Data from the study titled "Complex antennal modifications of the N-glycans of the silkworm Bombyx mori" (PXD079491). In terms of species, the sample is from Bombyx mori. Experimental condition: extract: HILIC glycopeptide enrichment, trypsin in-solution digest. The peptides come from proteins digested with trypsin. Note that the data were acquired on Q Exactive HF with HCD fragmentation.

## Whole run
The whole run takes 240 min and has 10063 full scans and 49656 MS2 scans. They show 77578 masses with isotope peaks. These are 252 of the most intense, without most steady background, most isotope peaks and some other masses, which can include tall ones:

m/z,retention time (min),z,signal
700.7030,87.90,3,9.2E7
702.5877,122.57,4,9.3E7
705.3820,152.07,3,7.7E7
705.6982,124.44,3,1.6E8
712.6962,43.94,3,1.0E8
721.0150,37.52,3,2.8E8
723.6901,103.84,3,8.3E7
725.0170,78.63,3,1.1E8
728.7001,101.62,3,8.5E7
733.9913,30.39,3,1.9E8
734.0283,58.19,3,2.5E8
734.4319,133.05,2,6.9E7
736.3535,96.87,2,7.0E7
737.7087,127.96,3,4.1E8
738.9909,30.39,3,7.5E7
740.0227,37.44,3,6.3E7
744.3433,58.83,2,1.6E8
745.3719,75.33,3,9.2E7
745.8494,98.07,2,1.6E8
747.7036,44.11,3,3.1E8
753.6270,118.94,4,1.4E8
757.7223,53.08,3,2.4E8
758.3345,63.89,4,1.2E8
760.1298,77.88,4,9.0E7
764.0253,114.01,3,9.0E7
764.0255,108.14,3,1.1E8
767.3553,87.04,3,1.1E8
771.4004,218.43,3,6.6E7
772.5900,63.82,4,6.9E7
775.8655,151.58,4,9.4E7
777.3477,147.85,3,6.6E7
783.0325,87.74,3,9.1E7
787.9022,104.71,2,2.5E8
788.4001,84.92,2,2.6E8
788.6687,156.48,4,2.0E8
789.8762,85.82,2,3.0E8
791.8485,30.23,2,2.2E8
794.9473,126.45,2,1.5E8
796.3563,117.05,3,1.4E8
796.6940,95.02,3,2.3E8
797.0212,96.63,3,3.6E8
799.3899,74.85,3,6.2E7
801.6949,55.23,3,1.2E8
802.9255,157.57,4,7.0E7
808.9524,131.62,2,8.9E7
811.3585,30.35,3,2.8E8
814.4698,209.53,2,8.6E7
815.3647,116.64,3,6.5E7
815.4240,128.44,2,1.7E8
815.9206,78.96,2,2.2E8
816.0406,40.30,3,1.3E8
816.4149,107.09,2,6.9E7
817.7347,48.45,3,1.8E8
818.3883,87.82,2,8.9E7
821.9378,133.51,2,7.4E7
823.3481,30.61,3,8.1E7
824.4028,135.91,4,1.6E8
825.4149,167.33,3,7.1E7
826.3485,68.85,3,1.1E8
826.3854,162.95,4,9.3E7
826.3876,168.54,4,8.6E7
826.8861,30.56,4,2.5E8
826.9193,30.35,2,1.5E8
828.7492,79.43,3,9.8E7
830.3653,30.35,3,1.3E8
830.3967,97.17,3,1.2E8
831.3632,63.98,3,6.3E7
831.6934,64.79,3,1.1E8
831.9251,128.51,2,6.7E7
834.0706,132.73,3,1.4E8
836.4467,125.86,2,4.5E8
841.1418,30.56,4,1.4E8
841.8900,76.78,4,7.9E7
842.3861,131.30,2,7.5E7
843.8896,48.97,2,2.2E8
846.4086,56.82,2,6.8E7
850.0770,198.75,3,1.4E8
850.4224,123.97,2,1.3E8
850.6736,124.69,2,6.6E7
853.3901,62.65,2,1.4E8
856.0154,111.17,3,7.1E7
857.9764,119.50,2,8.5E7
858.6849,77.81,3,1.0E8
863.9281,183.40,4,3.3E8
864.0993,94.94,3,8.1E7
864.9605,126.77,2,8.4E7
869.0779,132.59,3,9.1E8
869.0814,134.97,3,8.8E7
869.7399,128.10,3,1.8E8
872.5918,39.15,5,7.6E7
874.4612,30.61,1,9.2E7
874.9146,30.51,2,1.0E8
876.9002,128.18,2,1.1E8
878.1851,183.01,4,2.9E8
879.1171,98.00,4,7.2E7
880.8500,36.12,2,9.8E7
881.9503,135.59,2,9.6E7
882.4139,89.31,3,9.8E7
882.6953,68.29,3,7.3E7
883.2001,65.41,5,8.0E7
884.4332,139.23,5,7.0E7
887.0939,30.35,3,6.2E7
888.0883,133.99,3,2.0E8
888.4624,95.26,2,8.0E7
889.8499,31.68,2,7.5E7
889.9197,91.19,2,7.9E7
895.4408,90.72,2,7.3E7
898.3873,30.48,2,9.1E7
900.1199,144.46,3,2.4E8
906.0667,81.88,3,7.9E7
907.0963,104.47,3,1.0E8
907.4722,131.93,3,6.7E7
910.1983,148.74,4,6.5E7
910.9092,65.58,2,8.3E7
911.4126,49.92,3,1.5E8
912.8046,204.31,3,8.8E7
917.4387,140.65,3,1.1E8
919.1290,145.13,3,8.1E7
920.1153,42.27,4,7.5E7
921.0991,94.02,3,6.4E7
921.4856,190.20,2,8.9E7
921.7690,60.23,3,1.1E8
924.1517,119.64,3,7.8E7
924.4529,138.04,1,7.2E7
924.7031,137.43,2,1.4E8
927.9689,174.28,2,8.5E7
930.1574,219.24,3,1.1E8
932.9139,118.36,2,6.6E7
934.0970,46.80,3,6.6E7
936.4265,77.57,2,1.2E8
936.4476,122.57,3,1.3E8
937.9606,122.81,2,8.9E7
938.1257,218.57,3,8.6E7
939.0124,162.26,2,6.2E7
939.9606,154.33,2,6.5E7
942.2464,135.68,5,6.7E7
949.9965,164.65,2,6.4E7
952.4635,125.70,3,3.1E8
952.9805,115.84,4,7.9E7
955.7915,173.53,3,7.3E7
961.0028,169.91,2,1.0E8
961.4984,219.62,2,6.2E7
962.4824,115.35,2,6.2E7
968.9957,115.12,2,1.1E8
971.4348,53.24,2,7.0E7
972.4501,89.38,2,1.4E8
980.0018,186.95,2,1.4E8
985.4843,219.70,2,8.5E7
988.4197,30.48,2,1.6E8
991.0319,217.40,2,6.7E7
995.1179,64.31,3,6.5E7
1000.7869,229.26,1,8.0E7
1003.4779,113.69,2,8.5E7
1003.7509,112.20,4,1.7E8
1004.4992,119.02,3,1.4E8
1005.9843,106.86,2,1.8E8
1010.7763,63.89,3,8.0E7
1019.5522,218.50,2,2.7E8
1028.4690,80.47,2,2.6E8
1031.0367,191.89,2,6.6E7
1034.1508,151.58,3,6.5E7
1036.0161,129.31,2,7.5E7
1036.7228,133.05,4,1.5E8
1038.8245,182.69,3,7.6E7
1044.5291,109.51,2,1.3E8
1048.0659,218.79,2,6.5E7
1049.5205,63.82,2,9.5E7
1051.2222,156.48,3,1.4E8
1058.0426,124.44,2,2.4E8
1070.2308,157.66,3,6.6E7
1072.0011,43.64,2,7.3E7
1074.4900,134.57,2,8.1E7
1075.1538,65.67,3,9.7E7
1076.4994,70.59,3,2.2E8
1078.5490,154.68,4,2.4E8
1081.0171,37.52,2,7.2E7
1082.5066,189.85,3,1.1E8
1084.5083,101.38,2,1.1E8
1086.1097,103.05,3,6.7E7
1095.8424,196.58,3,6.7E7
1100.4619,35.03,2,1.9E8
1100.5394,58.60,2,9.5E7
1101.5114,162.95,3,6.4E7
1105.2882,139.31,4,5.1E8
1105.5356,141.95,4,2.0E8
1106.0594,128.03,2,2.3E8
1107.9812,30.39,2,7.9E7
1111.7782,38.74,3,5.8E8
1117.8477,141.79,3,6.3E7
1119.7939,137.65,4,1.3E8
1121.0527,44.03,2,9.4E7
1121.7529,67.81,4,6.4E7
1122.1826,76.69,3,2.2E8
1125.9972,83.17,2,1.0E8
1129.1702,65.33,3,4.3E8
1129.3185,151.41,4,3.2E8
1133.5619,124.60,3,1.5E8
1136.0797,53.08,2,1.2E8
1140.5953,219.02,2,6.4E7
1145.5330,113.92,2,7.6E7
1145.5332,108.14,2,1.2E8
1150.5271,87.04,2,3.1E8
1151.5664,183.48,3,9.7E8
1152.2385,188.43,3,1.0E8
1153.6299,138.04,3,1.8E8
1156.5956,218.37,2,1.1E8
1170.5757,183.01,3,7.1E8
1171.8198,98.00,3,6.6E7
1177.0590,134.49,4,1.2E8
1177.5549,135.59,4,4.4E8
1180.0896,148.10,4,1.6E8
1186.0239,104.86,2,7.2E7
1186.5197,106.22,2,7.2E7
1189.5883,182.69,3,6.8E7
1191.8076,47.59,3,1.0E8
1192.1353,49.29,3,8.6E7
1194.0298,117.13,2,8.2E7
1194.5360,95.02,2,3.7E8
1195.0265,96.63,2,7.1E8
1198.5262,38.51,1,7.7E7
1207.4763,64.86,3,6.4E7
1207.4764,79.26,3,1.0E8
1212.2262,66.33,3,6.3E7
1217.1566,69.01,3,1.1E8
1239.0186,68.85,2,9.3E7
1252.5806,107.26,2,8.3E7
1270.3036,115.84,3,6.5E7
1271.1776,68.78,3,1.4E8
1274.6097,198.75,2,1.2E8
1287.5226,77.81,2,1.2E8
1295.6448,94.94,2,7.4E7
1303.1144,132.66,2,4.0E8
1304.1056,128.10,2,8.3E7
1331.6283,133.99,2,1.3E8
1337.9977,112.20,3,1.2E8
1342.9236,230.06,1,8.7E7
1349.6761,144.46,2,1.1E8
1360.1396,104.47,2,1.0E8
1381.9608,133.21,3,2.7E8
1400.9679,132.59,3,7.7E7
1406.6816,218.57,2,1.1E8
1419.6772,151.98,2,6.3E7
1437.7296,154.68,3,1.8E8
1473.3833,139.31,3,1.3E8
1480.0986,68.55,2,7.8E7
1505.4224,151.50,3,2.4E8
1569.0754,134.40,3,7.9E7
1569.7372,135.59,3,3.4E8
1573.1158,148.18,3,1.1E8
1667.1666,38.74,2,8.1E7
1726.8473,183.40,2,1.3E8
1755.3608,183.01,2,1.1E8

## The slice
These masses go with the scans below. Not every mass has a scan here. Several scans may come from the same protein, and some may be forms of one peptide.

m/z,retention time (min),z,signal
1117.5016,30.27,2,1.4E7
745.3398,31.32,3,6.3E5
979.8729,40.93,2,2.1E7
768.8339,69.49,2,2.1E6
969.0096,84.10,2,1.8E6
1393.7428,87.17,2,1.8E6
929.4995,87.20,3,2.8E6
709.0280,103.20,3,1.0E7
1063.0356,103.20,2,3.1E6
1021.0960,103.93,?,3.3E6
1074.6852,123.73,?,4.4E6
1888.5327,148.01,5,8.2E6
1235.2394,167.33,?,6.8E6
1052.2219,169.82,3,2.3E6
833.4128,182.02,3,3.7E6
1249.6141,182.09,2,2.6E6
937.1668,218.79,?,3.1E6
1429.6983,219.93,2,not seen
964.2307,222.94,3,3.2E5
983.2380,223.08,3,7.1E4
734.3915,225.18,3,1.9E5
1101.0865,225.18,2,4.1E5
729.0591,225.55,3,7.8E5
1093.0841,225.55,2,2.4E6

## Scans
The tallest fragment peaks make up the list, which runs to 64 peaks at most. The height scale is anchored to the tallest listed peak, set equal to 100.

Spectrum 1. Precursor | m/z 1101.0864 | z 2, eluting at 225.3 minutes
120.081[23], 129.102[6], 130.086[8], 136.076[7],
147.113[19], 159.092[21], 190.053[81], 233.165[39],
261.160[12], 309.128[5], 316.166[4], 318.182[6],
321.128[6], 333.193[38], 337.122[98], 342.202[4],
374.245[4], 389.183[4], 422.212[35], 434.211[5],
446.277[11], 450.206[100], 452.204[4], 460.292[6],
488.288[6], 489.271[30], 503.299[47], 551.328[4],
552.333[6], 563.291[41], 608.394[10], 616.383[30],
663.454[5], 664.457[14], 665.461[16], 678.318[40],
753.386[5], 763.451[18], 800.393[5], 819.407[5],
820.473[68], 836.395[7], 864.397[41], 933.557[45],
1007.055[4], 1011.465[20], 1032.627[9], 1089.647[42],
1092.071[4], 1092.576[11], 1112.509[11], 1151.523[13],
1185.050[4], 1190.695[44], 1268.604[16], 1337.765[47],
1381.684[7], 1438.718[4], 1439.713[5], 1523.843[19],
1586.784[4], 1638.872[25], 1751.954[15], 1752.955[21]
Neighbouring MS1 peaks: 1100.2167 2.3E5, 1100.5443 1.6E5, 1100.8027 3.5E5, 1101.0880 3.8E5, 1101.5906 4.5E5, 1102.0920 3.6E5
Interpreted peaks: 147.113 [y1], 333.193 [y2], 446.277 [y3], 503.299 [y4], 616.383 [y5], 763.451 [y6], 820.473 [y7], 933.557 [y8], 1032.627 [y9], 1089.647 [y10], 1190.695 [y11], 1337.765 [y12], 1523.843 [y13], 1638.872 [y14], 1751.954 [y15], 190.053 [b1], 337.122 [b2], 450.206 [b3], 563.291 [b4], 678.318 [b5], 864.397 [b6], 1011.465 [b7], 1112.509 [b8], 1268.604 [b10], 1381.684 [b11], 1438.718 [b12], 129.102 [y1-H2O], 130.086 [y1-NH3], 316.166 [y2-NH3], 800.393 [b6-CH4SO], 1151.523 [b9-H2O], 309.128 [a2], 422.212 [a3], 1092.071 [precursor-H2O^2], 1092.576 [precursor-NH3^2], 233.165 [int(FI-CO)], 261.160 [int(FI)], 318.182 [int(LGF)], 342.202 [int(ILD)], 374.245 [int(FIL)], 489.271 [int(FILD)], 120.081 [Imm-F], 159.092 [Imm-W], 1439.713 [b12 13C], 1752.955 [y15 13C]
Candidate sequences: {"(+42.01)-M(+15.99)FILDWFTGVLGFLGLWK": 0.99}
Protein: small monomeric GTPase (101735890, A0A8R1WN97)

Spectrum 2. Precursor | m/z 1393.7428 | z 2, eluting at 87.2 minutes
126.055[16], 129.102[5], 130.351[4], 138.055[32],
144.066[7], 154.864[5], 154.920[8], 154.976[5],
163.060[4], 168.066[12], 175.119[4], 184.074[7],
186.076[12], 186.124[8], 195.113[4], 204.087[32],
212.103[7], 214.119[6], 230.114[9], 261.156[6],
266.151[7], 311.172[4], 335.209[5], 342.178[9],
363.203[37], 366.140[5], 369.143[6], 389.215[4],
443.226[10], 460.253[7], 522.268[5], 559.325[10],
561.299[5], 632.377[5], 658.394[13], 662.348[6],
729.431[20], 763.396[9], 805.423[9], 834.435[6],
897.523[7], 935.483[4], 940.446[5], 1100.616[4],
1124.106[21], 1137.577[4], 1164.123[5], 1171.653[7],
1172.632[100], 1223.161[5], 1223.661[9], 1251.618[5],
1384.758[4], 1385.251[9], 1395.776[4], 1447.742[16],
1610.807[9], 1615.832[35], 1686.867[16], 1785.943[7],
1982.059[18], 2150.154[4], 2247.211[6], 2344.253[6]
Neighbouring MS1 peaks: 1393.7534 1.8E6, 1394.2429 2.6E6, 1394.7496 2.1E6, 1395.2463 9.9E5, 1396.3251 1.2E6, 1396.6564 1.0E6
Interpreted peaks: 261.156 [y2], 389.215 [y3], 460.253 [y4], 561.299 [y5], 662.348 [y6], 763.396 [y7], 834.435 [y8], 935.483 [y9], 1137.577 [y11], 1251.618 [y12], 1447.742 [y14], 1615.832 [y16], 1686.867 [y17], 1785.943 [y18], 1982.059 [y20], 2150.154 [y22], 2247.211 [y23], 1124.106 [y23^2], 2344.253 [y24], 1172.632 [y24^2], 1223.161 [y25^2], 214.119 [b2], 342.178 [b3], 443.226 [b4], 805.423 [b8], 1100.616 [b11], 1171.653 [b12], 129.102 [y1-H2O], 1164.123 [y24-NH3^2], 522.268 [b5-H2O], 186.124 [a2], 195.113 [int(PP)], 212.103 [int(QT-H2O)], 230.114 [int(QT)], 266.151 [int(PPA)], 311.172 [int(PVN)], 363.203 [int(PPPA)], 559.325 [int(PPPAPV)], 1223.661 [y25^2 13C]
Candidate sequences: {"NVQTPPPAPVVAPAPVNTTTATTTAQNK": 0.99}
Protein: RRM domain-containing protein (101736108, A0A8R1WKF0)

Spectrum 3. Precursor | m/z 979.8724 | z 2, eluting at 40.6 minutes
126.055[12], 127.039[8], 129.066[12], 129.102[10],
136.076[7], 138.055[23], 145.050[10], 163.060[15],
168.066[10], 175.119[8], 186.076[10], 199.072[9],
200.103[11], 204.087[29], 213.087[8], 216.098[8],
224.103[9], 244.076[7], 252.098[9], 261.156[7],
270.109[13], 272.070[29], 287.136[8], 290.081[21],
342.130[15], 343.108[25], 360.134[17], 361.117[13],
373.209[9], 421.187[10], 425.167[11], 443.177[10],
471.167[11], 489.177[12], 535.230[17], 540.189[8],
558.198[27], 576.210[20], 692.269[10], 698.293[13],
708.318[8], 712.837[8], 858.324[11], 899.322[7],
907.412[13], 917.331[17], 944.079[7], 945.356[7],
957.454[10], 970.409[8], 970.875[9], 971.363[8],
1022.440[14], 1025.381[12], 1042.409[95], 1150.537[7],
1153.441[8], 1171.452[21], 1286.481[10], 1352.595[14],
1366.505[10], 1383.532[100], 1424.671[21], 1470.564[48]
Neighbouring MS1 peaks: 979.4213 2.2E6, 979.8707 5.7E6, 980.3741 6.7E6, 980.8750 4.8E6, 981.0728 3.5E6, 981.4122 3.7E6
Interpreted peaks: 261.156 [y2], 421.187 [y3], 535.230 [y4], 698.293 [y5], 858.324 [y6], 945.356 [y7], 1042.409 [y8], 1171.452 [y9], 1286.481 [y10], 1383.532 [y11], 692.269 [y11^2], 1470.564 [y12], 290.081 [b2], 361.117 [b3], 489.177 [b4], 576.210 [b5], 917.331 [b8], 129.102 [y1-H2O], 1025.381 [y8-NH3], 1153.441 [y9-H2O], 1366.505 [y11-NH3], 272.070 [b2-H2O], 343.108 [b3-H2O], 471.167 [b4-H2O], 558.198 [b5-H2O], 899.322 [b8-H2O], 971.363 [precursor-NH3^2], 200.103 [int(AQ)], 213.087 [int(PD)], 216.098 [int(QS)], 287.136 [int(AQS)], 342.130 [int(PDE)], 360.134 [int(C(+57.02)AQ)], 136.076 [Imm-Y]
Candidate sequences: {"EC(+57.02)AQSPDEPSC(+57.02)YNC(+57.02)NK": 0.99}
Protein: CCHC-type domain-containing protein (692655, A0A8R2G7H9)

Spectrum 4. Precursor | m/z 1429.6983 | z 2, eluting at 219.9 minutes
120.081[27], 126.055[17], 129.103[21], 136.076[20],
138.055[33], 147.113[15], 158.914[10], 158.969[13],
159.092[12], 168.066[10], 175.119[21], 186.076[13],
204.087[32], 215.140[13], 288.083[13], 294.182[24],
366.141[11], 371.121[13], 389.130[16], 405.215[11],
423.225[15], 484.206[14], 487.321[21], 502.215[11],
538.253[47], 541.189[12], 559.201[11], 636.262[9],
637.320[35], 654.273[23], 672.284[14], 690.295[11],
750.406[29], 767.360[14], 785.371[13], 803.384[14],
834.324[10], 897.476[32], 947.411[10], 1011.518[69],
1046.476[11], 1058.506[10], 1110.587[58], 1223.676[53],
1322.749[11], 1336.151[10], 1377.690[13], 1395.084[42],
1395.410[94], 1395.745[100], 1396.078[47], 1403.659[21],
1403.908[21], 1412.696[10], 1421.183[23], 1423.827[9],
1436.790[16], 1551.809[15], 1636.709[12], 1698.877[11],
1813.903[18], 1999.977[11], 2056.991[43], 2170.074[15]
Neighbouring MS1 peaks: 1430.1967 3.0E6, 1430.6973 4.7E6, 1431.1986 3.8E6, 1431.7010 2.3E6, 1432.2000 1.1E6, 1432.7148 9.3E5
Interpreted peaks: 147.113 [y1], 294.182 [y2], 423.225 [y3], 538.253 [y4], 637.320 [y5], 750.406 [y6], 897.476 [y7], 1011.518 [y8], 1110.587 [y9], 1223.676 [y10], 1322.749 [y11], 1436.790 [y12], 1551.809 [y13], 1698.877 [y14], 1813.903 [y15], 1999.977 [y17], 2056.991 [y18], 2170.074 [y19], 129.103 [y1-H2O], 405.215 [y3-H2O], 559.201 [b6-NH3], 672.284 [b7-NH3], 785.371 [b8-NH3], 1421.183 [precursor-NH3^2], 215.140 [int(TL)], 120.081 [Imm-F]
Candidate sequences: {"STNGDTLLGGEDFDNVIVNFLVDEFK": 0.99}
Protein: Heat shock protein 70-5 (101742213, I6XKQ0)

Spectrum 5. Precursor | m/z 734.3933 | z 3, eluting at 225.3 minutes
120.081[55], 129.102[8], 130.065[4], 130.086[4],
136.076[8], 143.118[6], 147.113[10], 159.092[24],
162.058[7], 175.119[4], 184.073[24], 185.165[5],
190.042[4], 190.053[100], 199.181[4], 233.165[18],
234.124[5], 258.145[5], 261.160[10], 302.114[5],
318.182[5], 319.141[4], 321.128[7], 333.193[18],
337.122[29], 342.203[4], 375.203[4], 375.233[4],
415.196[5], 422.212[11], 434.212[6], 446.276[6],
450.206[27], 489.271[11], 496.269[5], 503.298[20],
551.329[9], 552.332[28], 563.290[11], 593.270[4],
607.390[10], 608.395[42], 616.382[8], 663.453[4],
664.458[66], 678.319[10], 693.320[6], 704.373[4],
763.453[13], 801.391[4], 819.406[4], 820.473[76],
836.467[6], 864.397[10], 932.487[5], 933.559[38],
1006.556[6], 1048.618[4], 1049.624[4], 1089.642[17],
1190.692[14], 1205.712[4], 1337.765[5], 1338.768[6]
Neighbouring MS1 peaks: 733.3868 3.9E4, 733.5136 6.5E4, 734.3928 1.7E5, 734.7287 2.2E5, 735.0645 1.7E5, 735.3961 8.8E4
Same neutral mass as scan 1, at another charge and at about the same time. Shared peaks include that scan's y4, y5, y6, y7, y8, y10, y11 and y12.
Interpreted peaks: 147.113 [y1], 333.193 [y2], 446.276 [y3], 503.298 [y4], 616.382 [y5], 763.453 [y6], 820.473 [y7], 933.559 [y8], 1089.642 [y10], 1190.692 [y11], 1337.765 [y12], 1006.556 [y17^2], 190.053 [b1], 337.122 [b2], 450.206 [b3], 563.290 [b4], 678.319 [b5], 864.397 [b6], 129.102 [y1-H2O], 130.086 [y1-NH3], 162.058 [a1], 422.212 [a3], 233.165 [int(FI-CO)], 258.145 [int(TGV)], 261.160 [int(FI)], 302.114 [int(DW)], 318.182 [int(LGF)], 342.203 [int(ILD)], 375.203 [int(GFLG)], 415.196 [int(LDW)], 489.271 [int(FILD)], 120.081 [Imm-F], 159.092 [Imm-W], 1338.768 [y12 13C]
Candidate sequences: {"(+42.01)-M(+15.99)FILDWFTGVLGFLGLWK": 0.99}
Protein: small monomeric GTPase (101735890, A0A8R1WN97)

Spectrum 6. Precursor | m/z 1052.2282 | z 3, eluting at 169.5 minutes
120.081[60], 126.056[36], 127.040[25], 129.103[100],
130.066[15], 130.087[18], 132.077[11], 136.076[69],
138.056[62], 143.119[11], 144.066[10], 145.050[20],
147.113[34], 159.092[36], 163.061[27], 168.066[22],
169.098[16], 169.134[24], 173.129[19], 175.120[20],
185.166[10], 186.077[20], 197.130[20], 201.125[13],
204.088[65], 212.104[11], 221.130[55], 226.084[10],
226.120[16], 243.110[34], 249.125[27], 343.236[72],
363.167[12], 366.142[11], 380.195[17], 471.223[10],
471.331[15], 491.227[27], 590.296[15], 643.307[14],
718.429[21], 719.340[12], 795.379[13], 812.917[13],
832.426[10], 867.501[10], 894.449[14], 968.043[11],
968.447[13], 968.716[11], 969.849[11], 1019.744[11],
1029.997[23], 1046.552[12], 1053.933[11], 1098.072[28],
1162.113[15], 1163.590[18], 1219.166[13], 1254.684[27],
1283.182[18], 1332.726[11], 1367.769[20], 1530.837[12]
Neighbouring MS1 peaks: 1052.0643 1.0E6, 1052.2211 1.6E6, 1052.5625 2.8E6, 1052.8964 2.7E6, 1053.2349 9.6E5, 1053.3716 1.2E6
Interpreted peaks: 147.113 [y1], 343.236 [y3], 471.331 [y4], 1254.684 [y11], 1367.769 [y12], 1530.837 [y13], 1098.072 [y19^2], 1162.113 [y20^2], 1283.182 [y22^2], 1332.726 [y23^2], 249.125 [b2], 363.167 [b3], 491.227 [b4], 590.296 [b5], 719.340 [b6], 832.426 [b7], 812.917 [b14^2], 894.449 [b15^2], 129.103 [y1-H2O], 130.087 [y1-NH3], 221.130 [a2], 1046.552 [precursor-NH3^3], 169.134 [int(PV-CO)], 173.129 [int(VT-CO)], 197.130 [int(PV)], 201.125 [int(VT)], 243.110 [int(NQ)], 471.223 [int(NQVE)], 120.081 [Imm-F], 136.076 [Imm-Y]
Candidate sequences: {"TFNQVEIKPEMIGHYLGEFSVTYKPVK": 0.99}
Protein: 40S ribosomal protein S15 (S15, Q66SV9)

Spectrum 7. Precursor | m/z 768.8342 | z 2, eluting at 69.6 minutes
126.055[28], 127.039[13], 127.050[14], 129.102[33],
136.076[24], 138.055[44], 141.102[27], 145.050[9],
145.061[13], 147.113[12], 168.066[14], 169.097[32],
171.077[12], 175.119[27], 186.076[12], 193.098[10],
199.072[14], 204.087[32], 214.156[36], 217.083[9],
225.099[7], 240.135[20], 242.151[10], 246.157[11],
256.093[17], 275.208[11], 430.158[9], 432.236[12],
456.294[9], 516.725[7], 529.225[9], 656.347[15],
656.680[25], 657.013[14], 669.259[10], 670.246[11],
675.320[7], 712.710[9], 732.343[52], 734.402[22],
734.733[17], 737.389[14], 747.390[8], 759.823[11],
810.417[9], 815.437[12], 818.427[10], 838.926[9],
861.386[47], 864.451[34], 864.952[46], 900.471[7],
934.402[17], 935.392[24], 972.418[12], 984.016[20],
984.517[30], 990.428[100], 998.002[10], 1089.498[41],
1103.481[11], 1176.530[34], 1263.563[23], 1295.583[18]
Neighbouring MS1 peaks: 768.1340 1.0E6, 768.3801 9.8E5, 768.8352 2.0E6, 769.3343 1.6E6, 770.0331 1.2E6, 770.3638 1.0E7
Interpreted peaks: 175.119 [y1], 246.157 [y2], 432.236 [y3], 675.320 [y5], 732.343 [y6], 861.386 [y7], 990.428 [y8], 1089.498 [y9], 1176.530 [y10], 1263.563 [y11], 145.061 [b2], 972.418 [y8-H2O], 127.050 [b2-H2O], 256.093 [b3-H2O], 430.158 [b5-H2O], 529.225 [b6-H2O], 759.823 [precursor-H2O^2]
Candidate sequences: {"GSESSVEEGNEWAR": 0.99}
Protein: Clathrin light chain (A0A8R1WHL9)

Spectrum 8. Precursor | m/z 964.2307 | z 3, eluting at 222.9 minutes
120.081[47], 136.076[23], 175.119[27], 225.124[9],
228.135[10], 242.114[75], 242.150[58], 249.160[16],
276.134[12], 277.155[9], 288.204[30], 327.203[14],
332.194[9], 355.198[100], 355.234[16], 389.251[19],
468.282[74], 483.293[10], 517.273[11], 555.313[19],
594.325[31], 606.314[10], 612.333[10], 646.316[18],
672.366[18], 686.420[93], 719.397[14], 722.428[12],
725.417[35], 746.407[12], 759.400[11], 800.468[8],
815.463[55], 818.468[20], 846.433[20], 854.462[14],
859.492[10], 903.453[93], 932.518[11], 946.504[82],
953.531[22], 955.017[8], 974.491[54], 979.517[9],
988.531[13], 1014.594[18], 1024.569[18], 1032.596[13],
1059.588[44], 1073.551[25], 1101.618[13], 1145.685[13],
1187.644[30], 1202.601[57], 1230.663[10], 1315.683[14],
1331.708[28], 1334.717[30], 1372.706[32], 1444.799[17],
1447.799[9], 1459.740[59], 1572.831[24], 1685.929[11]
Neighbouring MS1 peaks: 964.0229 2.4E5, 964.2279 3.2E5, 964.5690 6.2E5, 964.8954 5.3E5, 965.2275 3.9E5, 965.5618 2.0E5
Interpreted peaks: 175.119 [y1], 288.204 [y2], 389.251 [y3], 686.420 [y6], 815.463 [y7], 946.504 [y8], 1059.588 [y9], 1187.644 [y10], 594.325 [y10^2], 1334.717 [y11], 1447.799 [y12], 277.155 [b2], 606.314 [b5], 719.397 [b6], 818.468 [b7], 1032.596 [b9], 1145.685 [b10], 1014.594 [b9-H2O], 249.160 [a2], 120.081 [Imm-F], 136.076 [Imm-Y]
Candidate sequences: {"LYSELLVTLIVQALFQLMEPTVTIR": 0.99}
Protein: V-type proton ATPase subunit E (732990, Q1HPS9)

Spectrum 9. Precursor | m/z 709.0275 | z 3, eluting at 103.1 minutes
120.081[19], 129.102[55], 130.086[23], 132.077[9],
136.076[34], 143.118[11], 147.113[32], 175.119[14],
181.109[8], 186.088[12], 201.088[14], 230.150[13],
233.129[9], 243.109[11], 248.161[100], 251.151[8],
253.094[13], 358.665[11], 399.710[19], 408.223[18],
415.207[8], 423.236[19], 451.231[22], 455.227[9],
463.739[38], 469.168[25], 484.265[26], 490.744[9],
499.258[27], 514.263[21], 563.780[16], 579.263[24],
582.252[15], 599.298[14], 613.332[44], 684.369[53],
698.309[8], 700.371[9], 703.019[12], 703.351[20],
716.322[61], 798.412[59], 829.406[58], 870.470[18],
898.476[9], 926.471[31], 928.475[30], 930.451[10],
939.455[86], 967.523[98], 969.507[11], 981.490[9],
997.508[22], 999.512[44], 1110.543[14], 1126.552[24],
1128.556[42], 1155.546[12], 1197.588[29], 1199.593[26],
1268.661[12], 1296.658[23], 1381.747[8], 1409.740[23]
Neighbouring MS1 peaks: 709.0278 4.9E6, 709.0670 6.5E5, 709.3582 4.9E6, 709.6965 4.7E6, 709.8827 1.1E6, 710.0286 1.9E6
Interpreted peaks: 147.113 [y1], 248.161 [y2], 579.263 [y5], 716.322 [y6], 358.665 [y6^2], 829.406 [y7], 415.207 [y7^2], 928.475 [y8], 999.512 [y9], 1128.556 [y10], 1199.593 [y11], 514.263 [b4], 613.332 [b5], 684.369 [b6], 798.412 [b7], 399.710 [b7^2], 926.471 [b8], 463.739 [b8^2], 997.508 [b9], 499.258 [b9^2], 1126.552 [b10], 563.780 [b10^2], 1197.588 [b11], 599.298 [b11^2], 1296.658 [b12], 1409.740 [b13], 939.455 [b17^2], 129.102 [y1-H2O], 130.086 [y1-NH3], 230.150 [y2-H2O], 698.309 [y6-H2O], 1110.543 [y10-H2O], 455.227 [b8-NH3^2], 490.744 [b9-NH3^2], 930.451 [b17-H2O^2], 898.476 [a8], 969.507 [a9], 1268.661 [a12], 1381.747 [a13], 703.019 [precursor-H2O^3], 703.351 [precursor-NH3^3], 186.088 [int(AN)], 201.088 [int(AE)], 243.109 [int(NQ)], 251.151 [int(LH)], 253.094 [int(HD)], 469.168 [int(HDTD)]
Candidate sequences: {"ERVEVANQAEAVLHDTDTK": 0.98}
Protein: Heat shock protein 70-5 (101742213, I6XKQ0)

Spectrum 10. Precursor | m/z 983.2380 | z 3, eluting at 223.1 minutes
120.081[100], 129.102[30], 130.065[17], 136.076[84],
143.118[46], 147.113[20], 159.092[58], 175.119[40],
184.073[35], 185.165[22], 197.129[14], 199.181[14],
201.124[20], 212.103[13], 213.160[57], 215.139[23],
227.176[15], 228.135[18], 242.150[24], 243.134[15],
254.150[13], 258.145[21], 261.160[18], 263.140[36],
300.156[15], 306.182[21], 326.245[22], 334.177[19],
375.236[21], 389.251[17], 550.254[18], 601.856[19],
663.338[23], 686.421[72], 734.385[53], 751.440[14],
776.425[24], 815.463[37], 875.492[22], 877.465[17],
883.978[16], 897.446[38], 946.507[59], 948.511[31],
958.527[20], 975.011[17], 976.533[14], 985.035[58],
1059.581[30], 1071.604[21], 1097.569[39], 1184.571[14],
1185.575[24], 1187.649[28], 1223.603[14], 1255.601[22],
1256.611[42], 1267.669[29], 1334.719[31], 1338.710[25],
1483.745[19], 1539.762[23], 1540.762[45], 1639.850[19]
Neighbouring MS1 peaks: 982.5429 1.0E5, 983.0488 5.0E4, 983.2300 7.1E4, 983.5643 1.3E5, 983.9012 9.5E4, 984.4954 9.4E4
Relative to scan 8, this peptide measures about 57.02 Da heavier. Recurring here: that scan's y1, y3, y6, y7, y8, y9, y10 and y11. Shifted by that mass: that scan's b2 to 334.177, b5 to 663.338, b6 to 776.425, b7 to 875.492.
Interpreted peaks: 175.119 [y1], 389.251 [y3], 686.421 [y6], 815.463 [y7], 946.507 [y8], 1059.581 [y9], 1187.649 [y10], 1334.719 [y11], 334.177 [b2], 550.254 [b4], 663.338 [b5], 776.425 [b6], 875.492 [b7], 976.533 [b8], 958.527 [b8-H2O], 1071.604 [b9-H2O], 143.118 [a1], 306.182 [a2], 326.245 [int(LLV)], 120.081 [Imm-F], 136.076 [Imm-Y]
Candidate sequences: {"(+57.02)-LYSELLVTLIVQALFQLMEPTVTIR": 0.55}
Protein: V-type proton ATPase subunit E (732990, Q1HPS9), if the peptide is right

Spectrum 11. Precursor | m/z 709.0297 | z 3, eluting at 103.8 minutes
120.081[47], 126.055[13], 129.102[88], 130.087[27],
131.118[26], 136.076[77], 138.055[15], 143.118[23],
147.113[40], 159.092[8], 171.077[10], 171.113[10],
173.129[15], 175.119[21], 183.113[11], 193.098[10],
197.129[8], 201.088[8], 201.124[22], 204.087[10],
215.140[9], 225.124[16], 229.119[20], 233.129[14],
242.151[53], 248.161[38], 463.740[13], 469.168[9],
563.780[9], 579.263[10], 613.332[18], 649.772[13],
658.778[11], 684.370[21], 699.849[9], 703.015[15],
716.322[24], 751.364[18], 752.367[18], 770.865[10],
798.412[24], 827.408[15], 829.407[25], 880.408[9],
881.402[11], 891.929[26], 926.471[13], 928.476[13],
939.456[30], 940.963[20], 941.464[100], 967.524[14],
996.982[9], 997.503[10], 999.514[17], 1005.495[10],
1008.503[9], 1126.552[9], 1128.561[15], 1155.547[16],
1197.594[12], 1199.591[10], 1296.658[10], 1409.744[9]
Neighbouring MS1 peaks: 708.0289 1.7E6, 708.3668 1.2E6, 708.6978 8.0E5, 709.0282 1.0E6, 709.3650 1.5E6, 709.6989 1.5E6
The same precursor as scan 9. Recurring here: that scan's y2, y5, y6, y7, y8, y9, y10 and y11.
Interpreted peaks: 147.113 [y1], 248.161 [y2], 579.263 [y5], 716.322 [y6], 829.407 [y7], 928.476 [y8], 999.514 [y9], 1128.561 [y10], 1199.591 [y11], 613.332 [b5], 684.370 [b6], 798.412 [b7], 926.471 [b8], 463.740 [b8^2], 997.503 [b9], 1126.552 [b10], 563.780 [b10^2], 1197.594 [b11], 1296.658 [b12], 1409.744 [b13], 939.456 [b17^2], 129.102 [y1-H2O], 130.087 [y1-NH3], 703.015 [precursor-H2O^3], 469.168 [int(HDTD)]
Candidate sequences: {"ERVEVANQAEAVLHDTDTK": 0.98}
Protein: Heat shock protein 70-5 (101742213, I6XKQ0)

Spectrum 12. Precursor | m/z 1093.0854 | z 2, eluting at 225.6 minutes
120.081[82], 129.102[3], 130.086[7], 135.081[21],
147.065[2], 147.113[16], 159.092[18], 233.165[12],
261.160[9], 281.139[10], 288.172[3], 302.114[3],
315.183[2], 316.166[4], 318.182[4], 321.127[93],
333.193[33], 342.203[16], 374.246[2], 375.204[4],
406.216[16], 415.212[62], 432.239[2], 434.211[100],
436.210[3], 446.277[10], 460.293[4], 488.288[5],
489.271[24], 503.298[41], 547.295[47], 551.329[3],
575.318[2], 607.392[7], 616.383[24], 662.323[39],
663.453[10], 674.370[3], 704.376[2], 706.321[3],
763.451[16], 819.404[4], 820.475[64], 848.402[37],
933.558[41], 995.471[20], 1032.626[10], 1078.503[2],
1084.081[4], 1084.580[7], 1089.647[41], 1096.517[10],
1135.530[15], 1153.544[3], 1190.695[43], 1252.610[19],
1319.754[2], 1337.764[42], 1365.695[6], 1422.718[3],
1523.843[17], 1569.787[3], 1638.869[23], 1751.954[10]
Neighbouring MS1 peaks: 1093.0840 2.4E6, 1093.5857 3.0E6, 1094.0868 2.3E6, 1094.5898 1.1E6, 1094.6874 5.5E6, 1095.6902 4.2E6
Relative to scan 5, the neutral mass is about 16.00 Da lighter. Shared peaks include scan 5's y4, y5, y6, y7, y8, y10, y11 and y12. Shifted by that mass: that scan's b2 to 321.127, b3 to 434.211, b4 to 547.295, b5 to 662.323, b6 to 848.402.
Interpreted peaks: 147.113 [y1], 333.193 [y2], 446.277 [y3], 503.298 [y4], 616.383 [y5], 763.451 [y6], 820.475 [y7], 933.558 [y8], 1032.626 [y9], 1089.647 [y10], 1190.695 [y11], 1337.764 [y12], 1523.843 [y13], 1638.869 [y14], 1751.954 [y15], 321.127 [b2], 434.211 [b3], 547.295 [b4], 662.323 [b5], 848.402 [b6], 995.471 [b7], 1096.517 [b8], 1153.544 [b9], 1252.610 [b10], 1365.695 [b11], 1422.718 [b12], 1569.787 [b13], 129.102 [y1-H2O], 130.086 [y1-NH3], 315.183 [y2-H2O], 316.166 [y2-NH3], 1319.754 [y12-H2O], 1078.503 [b8-H2O], 1135.530 [b9-H2O], 406.216 [a3], 1084.081 [precursor-H2O^2], 1084.580 [precursor-NH3^2], 233.165 [int(FI-CO)], 261.160 [int(FI)], 302.114 [int(DW)], 318.182 [int(LGF)], 342.203 [int(ILD)], 374.246 [int(FIL)], 375.204 [int(GFLG)], 489.271 [int(FILD)], 120.081 [Imm-F], 159.092 [Imm-W]
Candidate sequences: {"(+42.01)-MFILDWFTGVLGFLGLWK": 0.99}
Protein: small monomeric GTPase (101735890, A0A8R1WN97)

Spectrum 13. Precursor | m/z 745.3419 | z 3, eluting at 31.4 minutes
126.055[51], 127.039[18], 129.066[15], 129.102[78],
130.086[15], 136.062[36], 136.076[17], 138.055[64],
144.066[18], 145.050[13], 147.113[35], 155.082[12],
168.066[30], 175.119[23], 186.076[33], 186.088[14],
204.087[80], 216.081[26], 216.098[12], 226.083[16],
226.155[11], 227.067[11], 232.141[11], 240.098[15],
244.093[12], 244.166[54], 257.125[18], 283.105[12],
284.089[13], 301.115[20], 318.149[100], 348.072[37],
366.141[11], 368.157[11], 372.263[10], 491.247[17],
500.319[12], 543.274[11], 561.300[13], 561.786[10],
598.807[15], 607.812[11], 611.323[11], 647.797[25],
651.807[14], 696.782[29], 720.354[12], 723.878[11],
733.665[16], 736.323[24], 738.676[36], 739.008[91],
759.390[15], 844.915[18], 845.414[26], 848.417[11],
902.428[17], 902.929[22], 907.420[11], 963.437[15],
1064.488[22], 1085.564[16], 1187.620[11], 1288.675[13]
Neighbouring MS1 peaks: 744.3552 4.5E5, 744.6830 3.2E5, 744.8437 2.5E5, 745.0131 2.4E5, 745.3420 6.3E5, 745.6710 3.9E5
Interpreted peaks: 147.113 [y1], 491.247 [y4], 720.354 [y6], 848.417 [y7], 963.437 [y8], 1064.488 [y9], 129.102 [y1-H2O], 130.086 [y1-NH3], 651.807 [y11-H2O^2]
Candidate sequences: {"EGSQQQQQQQTDQTQSQEK": 0.90}
Protein: Heat shock protein 70-5 (101742213, I6XKQ0)

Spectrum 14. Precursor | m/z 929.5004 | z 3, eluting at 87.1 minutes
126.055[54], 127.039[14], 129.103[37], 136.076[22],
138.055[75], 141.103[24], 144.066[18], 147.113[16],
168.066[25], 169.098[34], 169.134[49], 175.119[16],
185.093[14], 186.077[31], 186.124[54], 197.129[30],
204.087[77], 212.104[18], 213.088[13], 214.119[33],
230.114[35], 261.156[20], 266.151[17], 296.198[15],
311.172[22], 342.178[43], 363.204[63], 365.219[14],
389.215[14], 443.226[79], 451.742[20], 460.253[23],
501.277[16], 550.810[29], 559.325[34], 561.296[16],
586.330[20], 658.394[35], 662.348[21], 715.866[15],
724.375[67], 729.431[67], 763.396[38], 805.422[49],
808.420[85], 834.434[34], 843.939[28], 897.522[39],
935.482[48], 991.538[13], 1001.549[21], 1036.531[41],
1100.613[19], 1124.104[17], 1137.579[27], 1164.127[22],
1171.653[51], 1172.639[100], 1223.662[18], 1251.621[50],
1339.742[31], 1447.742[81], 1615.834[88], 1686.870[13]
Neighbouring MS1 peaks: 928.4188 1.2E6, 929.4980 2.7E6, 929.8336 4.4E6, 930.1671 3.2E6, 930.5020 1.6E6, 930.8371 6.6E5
The same neutral mass as scan 2, at another charge and at about the same time. Recurring here: that scan's y9, y11, y12, y14, y16, y17, y23^2 and y24^2.
Interpreted peaks: 147.113 [y1], 261.156 [y2], 389.215 [y3], 460.253 [y4], 561.296 [y5], 662.348 [y6], 763.396 [y7], 834.434 [y8], 935.482 [y9], 1036.531 [y10], 1137.579 [y11], 1251.621 [y12], 1447.742 [y14], 724.375 [y14^2], 1615.834 [y16], 808.420 [y16^2], 1686.870 [y17], 843.939 [y17^2], 991.538 [y20^2], 1124.104 [y23^2], 1172.639 [y24^2], 214.119 [b2], 342.178 [b3], 443.226 [b4], 805.422 [b8], 1001.549 [b10], 1100.613 [b11], 1171.653 [b12], 1339.742 [b14], 129.103 [y1-H2O], 715.866 [y14-NH3^2], 1164.127 [y24-NH3^2], 186.124 [a2], 141.103 [int(PA-CO)], 169.098 [int(PA)], 169.134 [int(PV-CO)], 197.129 [int(PV)], 212.104 [int(QT-H2O)], 230.114 [int(QT)], 266.151 [int(PPA)], 296.198 [int(PVV)], 311.172 [int(PVN)], 363.204 [int(PPPA)], 365.219 [int(PAPV)], 559.325 [int(PPPAPV)]
Candidate sequences: {"NVQTPPPAPVVAPAPVNTTTATTTAQNK": 0.99}
Protein: RRM domain-containing protein (101736108, A0A8R1WKF0)

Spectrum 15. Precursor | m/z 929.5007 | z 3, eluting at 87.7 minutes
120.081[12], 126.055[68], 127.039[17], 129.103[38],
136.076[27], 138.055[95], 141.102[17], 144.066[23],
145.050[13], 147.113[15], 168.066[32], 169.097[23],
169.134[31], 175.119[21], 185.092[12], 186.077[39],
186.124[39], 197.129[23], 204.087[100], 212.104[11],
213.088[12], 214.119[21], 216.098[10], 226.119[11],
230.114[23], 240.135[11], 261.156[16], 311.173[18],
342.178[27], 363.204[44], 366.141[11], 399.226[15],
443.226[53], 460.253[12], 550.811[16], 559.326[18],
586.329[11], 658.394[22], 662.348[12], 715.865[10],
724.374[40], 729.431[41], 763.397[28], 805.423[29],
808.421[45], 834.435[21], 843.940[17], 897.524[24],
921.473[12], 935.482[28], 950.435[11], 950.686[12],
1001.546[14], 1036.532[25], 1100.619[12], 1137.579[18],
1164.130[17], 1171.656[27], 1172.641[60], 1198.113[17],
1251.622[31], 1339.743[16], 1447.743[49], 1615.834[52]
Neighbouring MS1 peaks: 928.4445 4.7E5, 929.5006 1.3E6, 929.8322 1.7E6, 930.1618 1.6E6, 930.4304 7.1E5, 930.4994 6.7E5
Same precursor as scan 14. Shared peaks include scan 14's y11, y12, y14, y14^2, y16, y16^2, y17^2 and y24^2.
Interpreted peaks: 147.113 [y1], 261.156 [y2], 460.253 [y4], 662.348 [y6], 763.397 [y7], 834.435 [y8], 935.482 [y9], 1036.532 [y10], 1137.579 [y11], 1251.622 [y12], 1447.743 [y14], 724.374 [y14^2], 1615.834 [y16], 808.421 [y16^2], 843.940 [y17^2], 1172.641 [y24^2], 214.119 [b2], 342.178 [b3], 443.226 [b4], 805.423 [b8], 1001.546 [b10], 1100.619 [b11], 1171.656 [b12], 1339.743 [b14], 129.103 [y1-H2O], 715.865 [y14-NH3^2], 186.124 [a2], 141.102 [int(PA-CO)], 169.097 [int(PA)], 169.134 [int(PV-CO)], 197.129 [int(PV)], 212.104 [int(QT-H2O)], 216.098 [int(NT)], 230.114 [int(QT)], 240.135 [int(APA)], 311.173 [int(PVN)], 363.204 [int(PPPA)], 559.326 [int(PPPAPV)]
Candidate sequences: {"NVQTPPPAPVVAPAPVNTTTATTTAQNK": 0.99}
Protein: RRM domain-containing protein (101736108, A0A8R1WKF0)

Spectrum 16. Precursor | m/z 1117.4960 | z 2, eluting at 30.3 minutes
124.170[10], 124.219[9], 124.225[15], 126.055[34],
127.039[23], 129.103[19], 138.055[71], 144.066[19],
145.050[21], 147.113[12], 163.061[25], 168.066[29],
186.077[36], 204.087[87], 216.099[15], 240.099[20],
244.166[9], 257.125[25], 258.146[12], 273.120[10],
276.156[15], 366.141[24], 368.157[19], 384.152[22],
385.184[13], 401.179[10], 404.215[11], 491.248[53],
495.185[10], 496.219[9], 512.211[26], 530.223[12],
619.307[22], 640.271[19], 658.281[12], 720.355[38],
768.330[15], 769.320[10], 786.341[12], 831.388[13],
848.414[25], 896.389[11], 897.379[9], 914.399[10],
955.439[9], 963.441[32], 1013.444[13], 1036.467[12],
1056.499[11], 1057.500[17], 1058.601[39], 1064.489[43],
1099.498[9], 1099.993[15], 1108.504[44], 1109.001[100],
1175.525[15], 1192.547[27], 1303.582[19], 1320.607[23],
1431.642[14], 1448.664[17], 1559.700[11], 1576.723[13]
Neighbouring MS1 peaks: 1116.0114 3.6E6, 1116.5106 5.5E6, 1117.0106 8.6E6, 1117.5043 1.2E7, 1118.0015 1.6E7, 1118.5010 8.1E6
Same neutral mass as scan 13, in a different charge state. Shared peaks include scan 13's y1, y4, y6, y7, y8 and y9.
Interpreted peaks: 147.113 [y1], 276.156 [y2], 404.215 [y3], 491.248 [y4], 619.307 [y5], 720.355 [y6], 848.414 [y7], 963.441 [y8], 1064.489 [y9], 1192.547 [y10], 1320.607 [y11], 1448.664 [y12], 1576.723 [y13], 530.223 [b5], 658.281 [b6], 786.341 [b7], 914.399 [b8], 129.103 [y1-H2O], 258.146 [y2-H2O], 831.388 [y7-NH3], 1175.525 [y10-NH3], 1303.582 [y11-NH3], 1431.642 [y12-NH3], 1559.700 [y13-NH3], 384.152 [b4-H2O], 512.211 [b5-H2O], 640.271 [b6-H2O], 768.330 [b7-H2O], 769.320 [b7-NH3], 896.389 [b8-H2O], 897.379 [b8-NH3], 1108.504 [precursor-H2O^2], 216.099 [int(SQ)], 257.125 [int(QQ)], 273.120 [int(GSQ)], 385.184 [int(QQQ)], 401.179 [int(GSQQ)], 1109.001 [precursor-H2O^2 13C]
Candidate sequences: {"EGSQQQQQQQTDQTQSQEK": 0.99}
Protein: Heat shock protein 70-5 (101742213, I6XKQ0)

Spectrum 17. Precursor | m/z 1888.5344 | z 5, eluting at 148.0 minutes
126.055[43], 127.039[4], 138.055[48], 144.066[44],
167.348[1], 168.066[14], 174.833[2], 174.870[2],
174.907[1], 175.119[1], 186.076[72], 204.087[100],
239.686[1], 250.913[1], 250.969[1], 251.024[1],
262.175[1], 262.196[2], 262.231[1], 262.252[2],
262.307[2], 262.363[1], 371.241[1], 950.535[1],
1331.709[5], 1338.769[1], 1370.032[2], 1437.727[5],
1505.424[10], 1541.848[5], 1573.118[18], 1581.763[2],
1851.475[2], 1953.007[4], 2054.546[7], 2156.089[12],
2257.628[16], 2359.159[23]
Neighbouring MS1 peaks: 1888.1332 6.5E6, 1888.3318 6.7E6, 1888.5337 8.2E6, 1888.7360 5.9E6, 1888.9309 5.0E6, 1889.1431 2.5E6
Interpreted peaks: no assignments
Candidate sequences: no peptide assigned

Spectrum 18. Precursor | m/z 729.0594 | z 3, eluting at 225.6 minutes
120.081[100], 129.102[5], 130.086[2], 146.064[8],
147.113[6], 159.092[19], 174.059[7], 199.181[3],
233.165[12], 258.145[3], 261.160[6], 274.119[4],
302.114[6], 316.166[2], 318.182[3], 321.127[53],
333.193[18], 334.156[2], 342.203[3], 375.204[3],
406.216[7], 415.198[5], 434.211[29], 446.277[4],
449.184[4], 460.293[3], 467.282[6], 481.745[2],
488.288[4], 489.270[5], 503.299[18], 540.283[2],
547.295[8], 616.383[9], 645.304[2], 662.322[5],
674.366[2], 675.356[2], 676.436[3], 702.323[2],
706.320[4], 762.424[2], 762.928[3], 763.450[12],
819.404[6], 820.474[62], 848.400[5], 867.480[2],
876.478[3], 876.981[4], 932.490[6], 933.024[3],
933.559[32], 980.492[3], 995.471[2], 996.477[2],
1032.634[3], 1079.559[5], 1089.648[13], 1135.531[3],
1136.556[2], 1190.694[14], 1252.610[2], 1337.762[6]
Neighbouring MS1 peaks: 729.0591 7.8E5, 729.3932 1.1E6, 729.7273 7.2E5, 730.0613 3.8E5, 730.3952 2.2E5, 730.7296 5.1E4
Same neutral mass as scan 12, at another charge and at about the same time. Recurring here: scan 12's y5, y6, y7, y8, y9, y10, y11 and y12.
Interpreted peaks: 147.113 [y1], 333.193 [y2], 446.277 [y3], 503.299 [y4], 616.383 [y5], 763.450 [y6], 820.474 [y7], 933.559 [y8], 467.282 [y8^2], 1032.634 [y9], 1089.648 [y10], 1190.694 [y11], 1337.762 [y12], 762.424 [y13^2], 876.478 [y15^2], 933.024 [y16^2], 174.059 [b1], 321.127 [b2], 434.211 [b3], 547.295 [b4], 662.322 [b5], 848.400 [b6], 995.471 [b7], 1252.610 [b10], 129.102 [y1-H2O], 130.086 [y1-NH3], 316.166 [y2-NH3], 867.480 [y15-H2O^2], 1135.531 [b9-H2O], 146.064 [a1], 406.216 [a3], 233.165 [int(FI-CO)], 258.145 [int(TGV)], 261.160 [int(FI)], 274.119 [int(DW-CO)], 302.114 [int(DW)], 318.182 [int(LGF)], 334.156 [int(WF)], 342.203 [int(ILD)], 375.204 [int(GFLG)], 415.198 [int(LDW)], 449.184 [int(DWF)], 489.270 [int(FILD)], 120.081 [Imm-F], 159.092 [Imm-W], 762.928 [y13^2 13C], 876.981 [y15^2 13C], 996.477 [b7 13C]
Candidate sequences: {"(+42.01)-MFILDWFTGVLGFLGLWK": 0.99}
Protein: small monomeric GTPase (101735890, A0A8R1WN97)

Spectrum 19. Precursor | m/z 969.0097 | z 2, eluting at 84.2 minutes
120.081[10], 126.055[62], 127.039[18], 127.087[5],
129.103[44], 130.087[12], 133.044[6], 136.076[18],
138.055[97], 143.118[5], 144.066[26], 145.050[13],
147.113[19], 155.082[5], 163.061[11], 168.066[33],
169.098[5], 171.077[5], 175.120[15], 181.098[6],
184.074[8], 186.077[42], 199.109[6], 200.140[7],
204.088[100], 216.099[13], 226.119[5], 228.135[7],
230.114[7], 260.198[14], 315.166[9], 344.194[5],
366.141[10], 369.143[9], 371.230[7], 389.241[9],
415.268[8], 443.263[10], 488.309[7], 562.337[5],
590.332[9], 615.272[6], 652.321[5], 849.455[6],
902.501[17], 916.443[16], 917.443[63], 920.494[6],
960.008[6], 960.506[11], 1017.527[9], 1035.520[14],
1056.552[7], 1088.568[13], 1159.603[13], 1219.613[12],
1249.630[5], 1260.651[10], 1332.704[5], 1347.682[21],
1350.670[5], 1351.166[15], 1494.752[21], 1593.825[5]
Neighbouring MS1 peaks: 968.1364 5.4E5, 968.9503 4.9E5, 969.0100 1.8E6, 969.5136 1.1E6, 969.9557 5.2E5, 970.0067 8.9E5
Interpreted peaks: 147.113 [y1], 260.198 [y2], 389.241 [y3], 488.309 [y4], 902.501 [y8], 1017.527 [y9], 1088.568 [y10], 1159.603 [y11], 1260.651 [y12], 1347.682 [y13], 1494.752 [y14], 1593.825 [y15], 344.194 [b3], 443.263 [b4], 590.332 [b5], 849.455 [b8], 920.494 [b9], 1035.520 [b10], 129.103 [y1-H2O], 130.087 [y1-NH3], 371.230 [y3-H2O], 199.109 [b2-NH3], 652.321 [b13-H2O^2], 415.268 [a4], 562.337 [a5], 960.008 [precursor-H2O^2], 960.506 [precursor-NH3^2], 315.166 [int(SQV)], 120.081 [Imm-F]
Candidate sequences: {"KSQVFSTAADGQTQVEIK": 0.99}
Protein: Heat shock protein 70-5 (101742213, I6XKQ0)

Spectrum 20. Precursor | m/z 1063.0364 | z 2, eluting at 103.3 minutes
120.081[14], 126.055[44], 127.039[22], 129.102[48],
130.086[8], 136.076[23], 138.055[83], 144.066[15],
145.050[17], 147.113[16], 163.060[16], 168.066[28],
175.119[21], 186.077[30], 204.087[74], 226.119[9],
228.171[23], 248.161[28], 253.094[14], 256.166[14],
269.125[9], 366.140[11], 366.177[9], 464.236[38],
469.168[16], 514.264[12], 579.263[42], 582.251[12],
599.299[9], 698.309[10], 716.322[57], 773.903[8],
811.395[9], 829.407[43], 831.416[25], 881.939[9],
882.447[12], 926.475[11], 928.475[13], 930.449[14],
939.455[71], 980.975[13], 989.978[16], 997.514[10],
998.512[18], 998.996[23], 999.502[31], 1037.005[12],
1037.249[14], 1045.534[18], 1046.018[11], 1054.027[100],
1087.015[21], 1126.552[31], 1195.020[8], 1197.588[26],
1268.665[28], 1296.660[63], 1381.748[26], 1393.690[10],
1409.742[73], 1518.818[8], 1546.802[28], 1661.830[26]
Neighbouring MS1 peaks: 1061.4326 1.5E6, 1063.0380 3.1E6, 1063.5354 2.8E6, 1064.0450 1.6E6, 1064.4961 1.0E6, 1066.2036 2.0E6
Same neutral mass as scan 9, in a different charge state and at about the same time. The peaks in common include that scan's b13, b17^2, y1, y2, y5, y6, y7 and y8.
Interpreted peaks: 147.113 [y1], 248.161 [y2], 464.236 [y4], 579.263 [y5], 716.322 [y6], 829.407 [y7], 928.475 [y8], 998.512 [y18^2], 514.264 [b4], 926.475 [b8], 997.514 [b9], 1126.552 [b10], 1197.588 [b11], 599.299 [b11^2], 1296.660 [b12], 1409.742 [b13], 1546.802 [b14], 773.903 [b14^2], 1661.830 [b15], 831.416 [b15^2], 881.939 [b16^2], 939.455 [b17^2], 989.978 [b18^2], 129.102 [y1-H2O], 130.086 [y1-NH3], 698.309 [y6-H2O], 811.395 [y7-H2O], 269.125 [b2-NH3], 930.449 [b17-H2O^2], 980.975 [b18-H2O^2], 1268.665 [a12], 1381.748 [a13], 1054.027 [precursor-H2O^2], 253.094 [int(HD)], 366.177 [int(LHD)], 469.168 [int(HDTD)], 882.447 [b16^2 13C]
Candidate sequences: {"ERVEVANQAEAVLHDTDTK": 0.99}
Protein: Heat shock protein 70-5 (101742213, I6XKQ0)

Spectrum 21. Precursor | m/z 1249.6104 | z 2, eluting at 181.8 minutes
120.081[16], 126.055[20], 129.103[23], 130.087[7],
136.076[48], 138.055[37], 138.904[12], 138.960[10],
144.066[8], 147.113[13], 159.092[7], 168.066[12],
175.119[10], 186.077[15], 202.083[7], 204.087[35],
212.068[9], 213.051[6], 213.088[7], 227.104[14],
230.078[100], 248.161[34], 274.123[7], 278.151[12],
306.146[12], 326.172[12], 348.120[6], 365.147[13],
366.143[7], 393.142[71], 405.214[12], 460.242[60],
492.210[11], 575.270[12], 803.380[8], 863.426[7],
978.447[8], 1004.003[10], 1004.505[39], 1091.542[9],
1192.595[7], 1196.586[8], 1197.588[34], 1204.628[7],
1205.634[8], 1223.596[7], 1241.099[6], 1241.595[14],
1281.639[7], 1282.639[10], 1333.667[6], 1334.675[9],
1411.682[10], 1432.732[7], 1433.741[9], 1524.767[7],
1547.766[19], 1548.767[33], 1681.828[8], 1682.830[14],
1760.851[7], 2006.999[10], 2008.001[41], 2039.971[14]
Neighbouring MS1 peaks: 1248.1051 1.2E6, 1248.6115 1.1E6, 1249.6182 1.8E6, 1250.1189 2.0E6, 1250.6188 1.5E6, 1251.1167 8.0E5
Interpreted peaks: 147.113 [y1], 248.161 [y2], 460.242 [y4], 575.270 [y5], 803.380 [y7], 1281.639 [y11], 1681.828 [y15], 2006.999 [y18], 1004.003 [y18^2], 230.078 [b2], 393.142 [b3], 492.210 [b4], 129.103 [y1-H2O], 130.087 [y1-NH3], 212.068 [b2-H2O], 213.051 [b2-NH3], 202.083 [a2], 365.147 [a3], 1241.099 [precursor-NH3^2], 213.088 [int(DP)], 227.104 [int(PE)], 326.172 [int(VPE)], 136.076 [Imm-Y], 1241.595 [precursor-NH3^2 13C], 1282.639 [y11 13C], 1682.830 [y15 13C]
Candidate sequences: {"DNYVPEVSALEHDIIEVDPDTK": 0.90}
Protein: Small ribosomal subunit protein eS17 (RpS17, Q5UAM5)

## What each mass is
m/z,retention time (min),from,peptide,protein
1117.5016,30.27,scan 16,EGSQQQQQQQTDQTQSQEK,Heat shock protein 70-5 (I6XKQ0)
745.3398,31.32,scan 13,EGSQQQQQQQTDQTQSQEK,Heat shock protein 70-5 (I6XKQ0)
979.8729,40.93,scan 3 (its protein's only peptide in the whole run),EC(+57.02)AQSPDEPSC(+57.02)YNC(+57.02)NK,CCHC-type domain-containing protein (A0A8R2G7H9) (rests on one peptide)
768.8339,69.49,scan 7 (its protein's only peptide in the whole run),GSESSVEEGNEWAR,Clathrin light chain (A0A8R1WHL9) (rests on one peptide)
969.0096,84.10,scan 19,KSQVFSTAADGQTQVEIK,Heat shock protein 70-5 (I6XKQ0)
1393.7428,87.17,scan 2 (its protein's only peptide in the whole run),NVQTPPPAPVVAPAPVNTTTATTTAQNK,RRM domain-containing protein (A0A8R1WKF0) (rests on one peptide)
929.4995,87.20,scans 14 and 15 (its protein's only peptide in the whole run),NVQTPPPAPVVAPAPVNTTTATTTAQNK,RRM domain-containing protein (A0A8R1WKF0) (rests on one peptide)
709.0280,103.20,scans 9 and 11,ERVEVANQAEAVLHDTDTK,Heat shock protein 70-5 (I6XKQ0)
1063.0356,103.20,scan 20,ERVEVANQAEAVLHDTDTK,Heat shock protein 70-5 (I6XKQ0)
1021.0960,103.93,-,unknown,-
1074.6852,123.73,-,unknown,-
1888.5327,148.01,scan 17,unknown,-
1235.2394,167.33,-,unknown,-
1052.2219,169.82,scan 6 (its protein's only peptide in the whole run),TFNQVEIKPEMIGHYLGEFSVTYKPVK,S15 (rests on one peptide)
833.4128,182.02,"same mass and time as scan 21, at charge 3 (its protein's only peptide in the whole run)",DNYVPEVSALEHDIIEVDPDTK,RpS17 (rests on one peptide)
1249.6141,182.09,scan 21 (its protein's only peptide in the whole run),DNYVPEVSALEHDIIEVDPDTK,RpS17 (rests on one peptide)
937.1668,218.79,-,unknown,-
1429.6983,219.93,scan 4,STNGDTLLGGEDFDNVIVNFLVDEFK,Heat shock protein 70-5 (I6XKQ0)
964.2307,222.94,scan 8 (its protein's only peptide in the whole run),LYSELLVTLIVQALFQLMEPTVTIR,V-type proton ATPase subunit E (Q1HPS9) (rests on one peptide)
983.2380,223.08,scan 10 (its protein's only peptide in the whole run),(+57.02)-LYSELLVTLIVQALFQLMEPTVTIR (uncertain),"V-type proton ATPase subunit E (Q1HPS9), if the peptide is right (rests on one peptide)"
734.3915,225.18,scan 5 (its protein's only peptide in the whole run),(+42.01)-M(+15.99)FILDWFTGVLGFLGLWK,small monomeric GTPase (A0A8R1WN97) (rests on one peptide)
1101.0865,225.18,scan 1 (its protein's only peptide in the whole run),(+42.01)-M(+15.99)FILDWFTGVLGFLGLWK,small monomeric GTPase (A0A8R1WN97) (rests on one peptide)
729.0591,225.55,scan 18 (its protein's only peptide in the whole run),(+42.01)-MFILDWFTGVLGFLGLWK,small monomeric GTPase (A0A8R1WN97) (rests on one peptide)
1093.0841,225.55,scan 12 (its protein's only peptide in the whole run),(+42.01)-MFILDWFTGVLGFLGLWK,small monomeric GTPase (A0A8R1WN97) (rests on one peptide)

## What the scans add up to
- Scans 4, 9, 11, 13, 16, 19 and 20: 4 peptides of Heat shock protein 70-5 (101742213, I6XKQ0). These scans cover residues 273-298, 475-492, 584-602 and 667-685 of its 690 residues.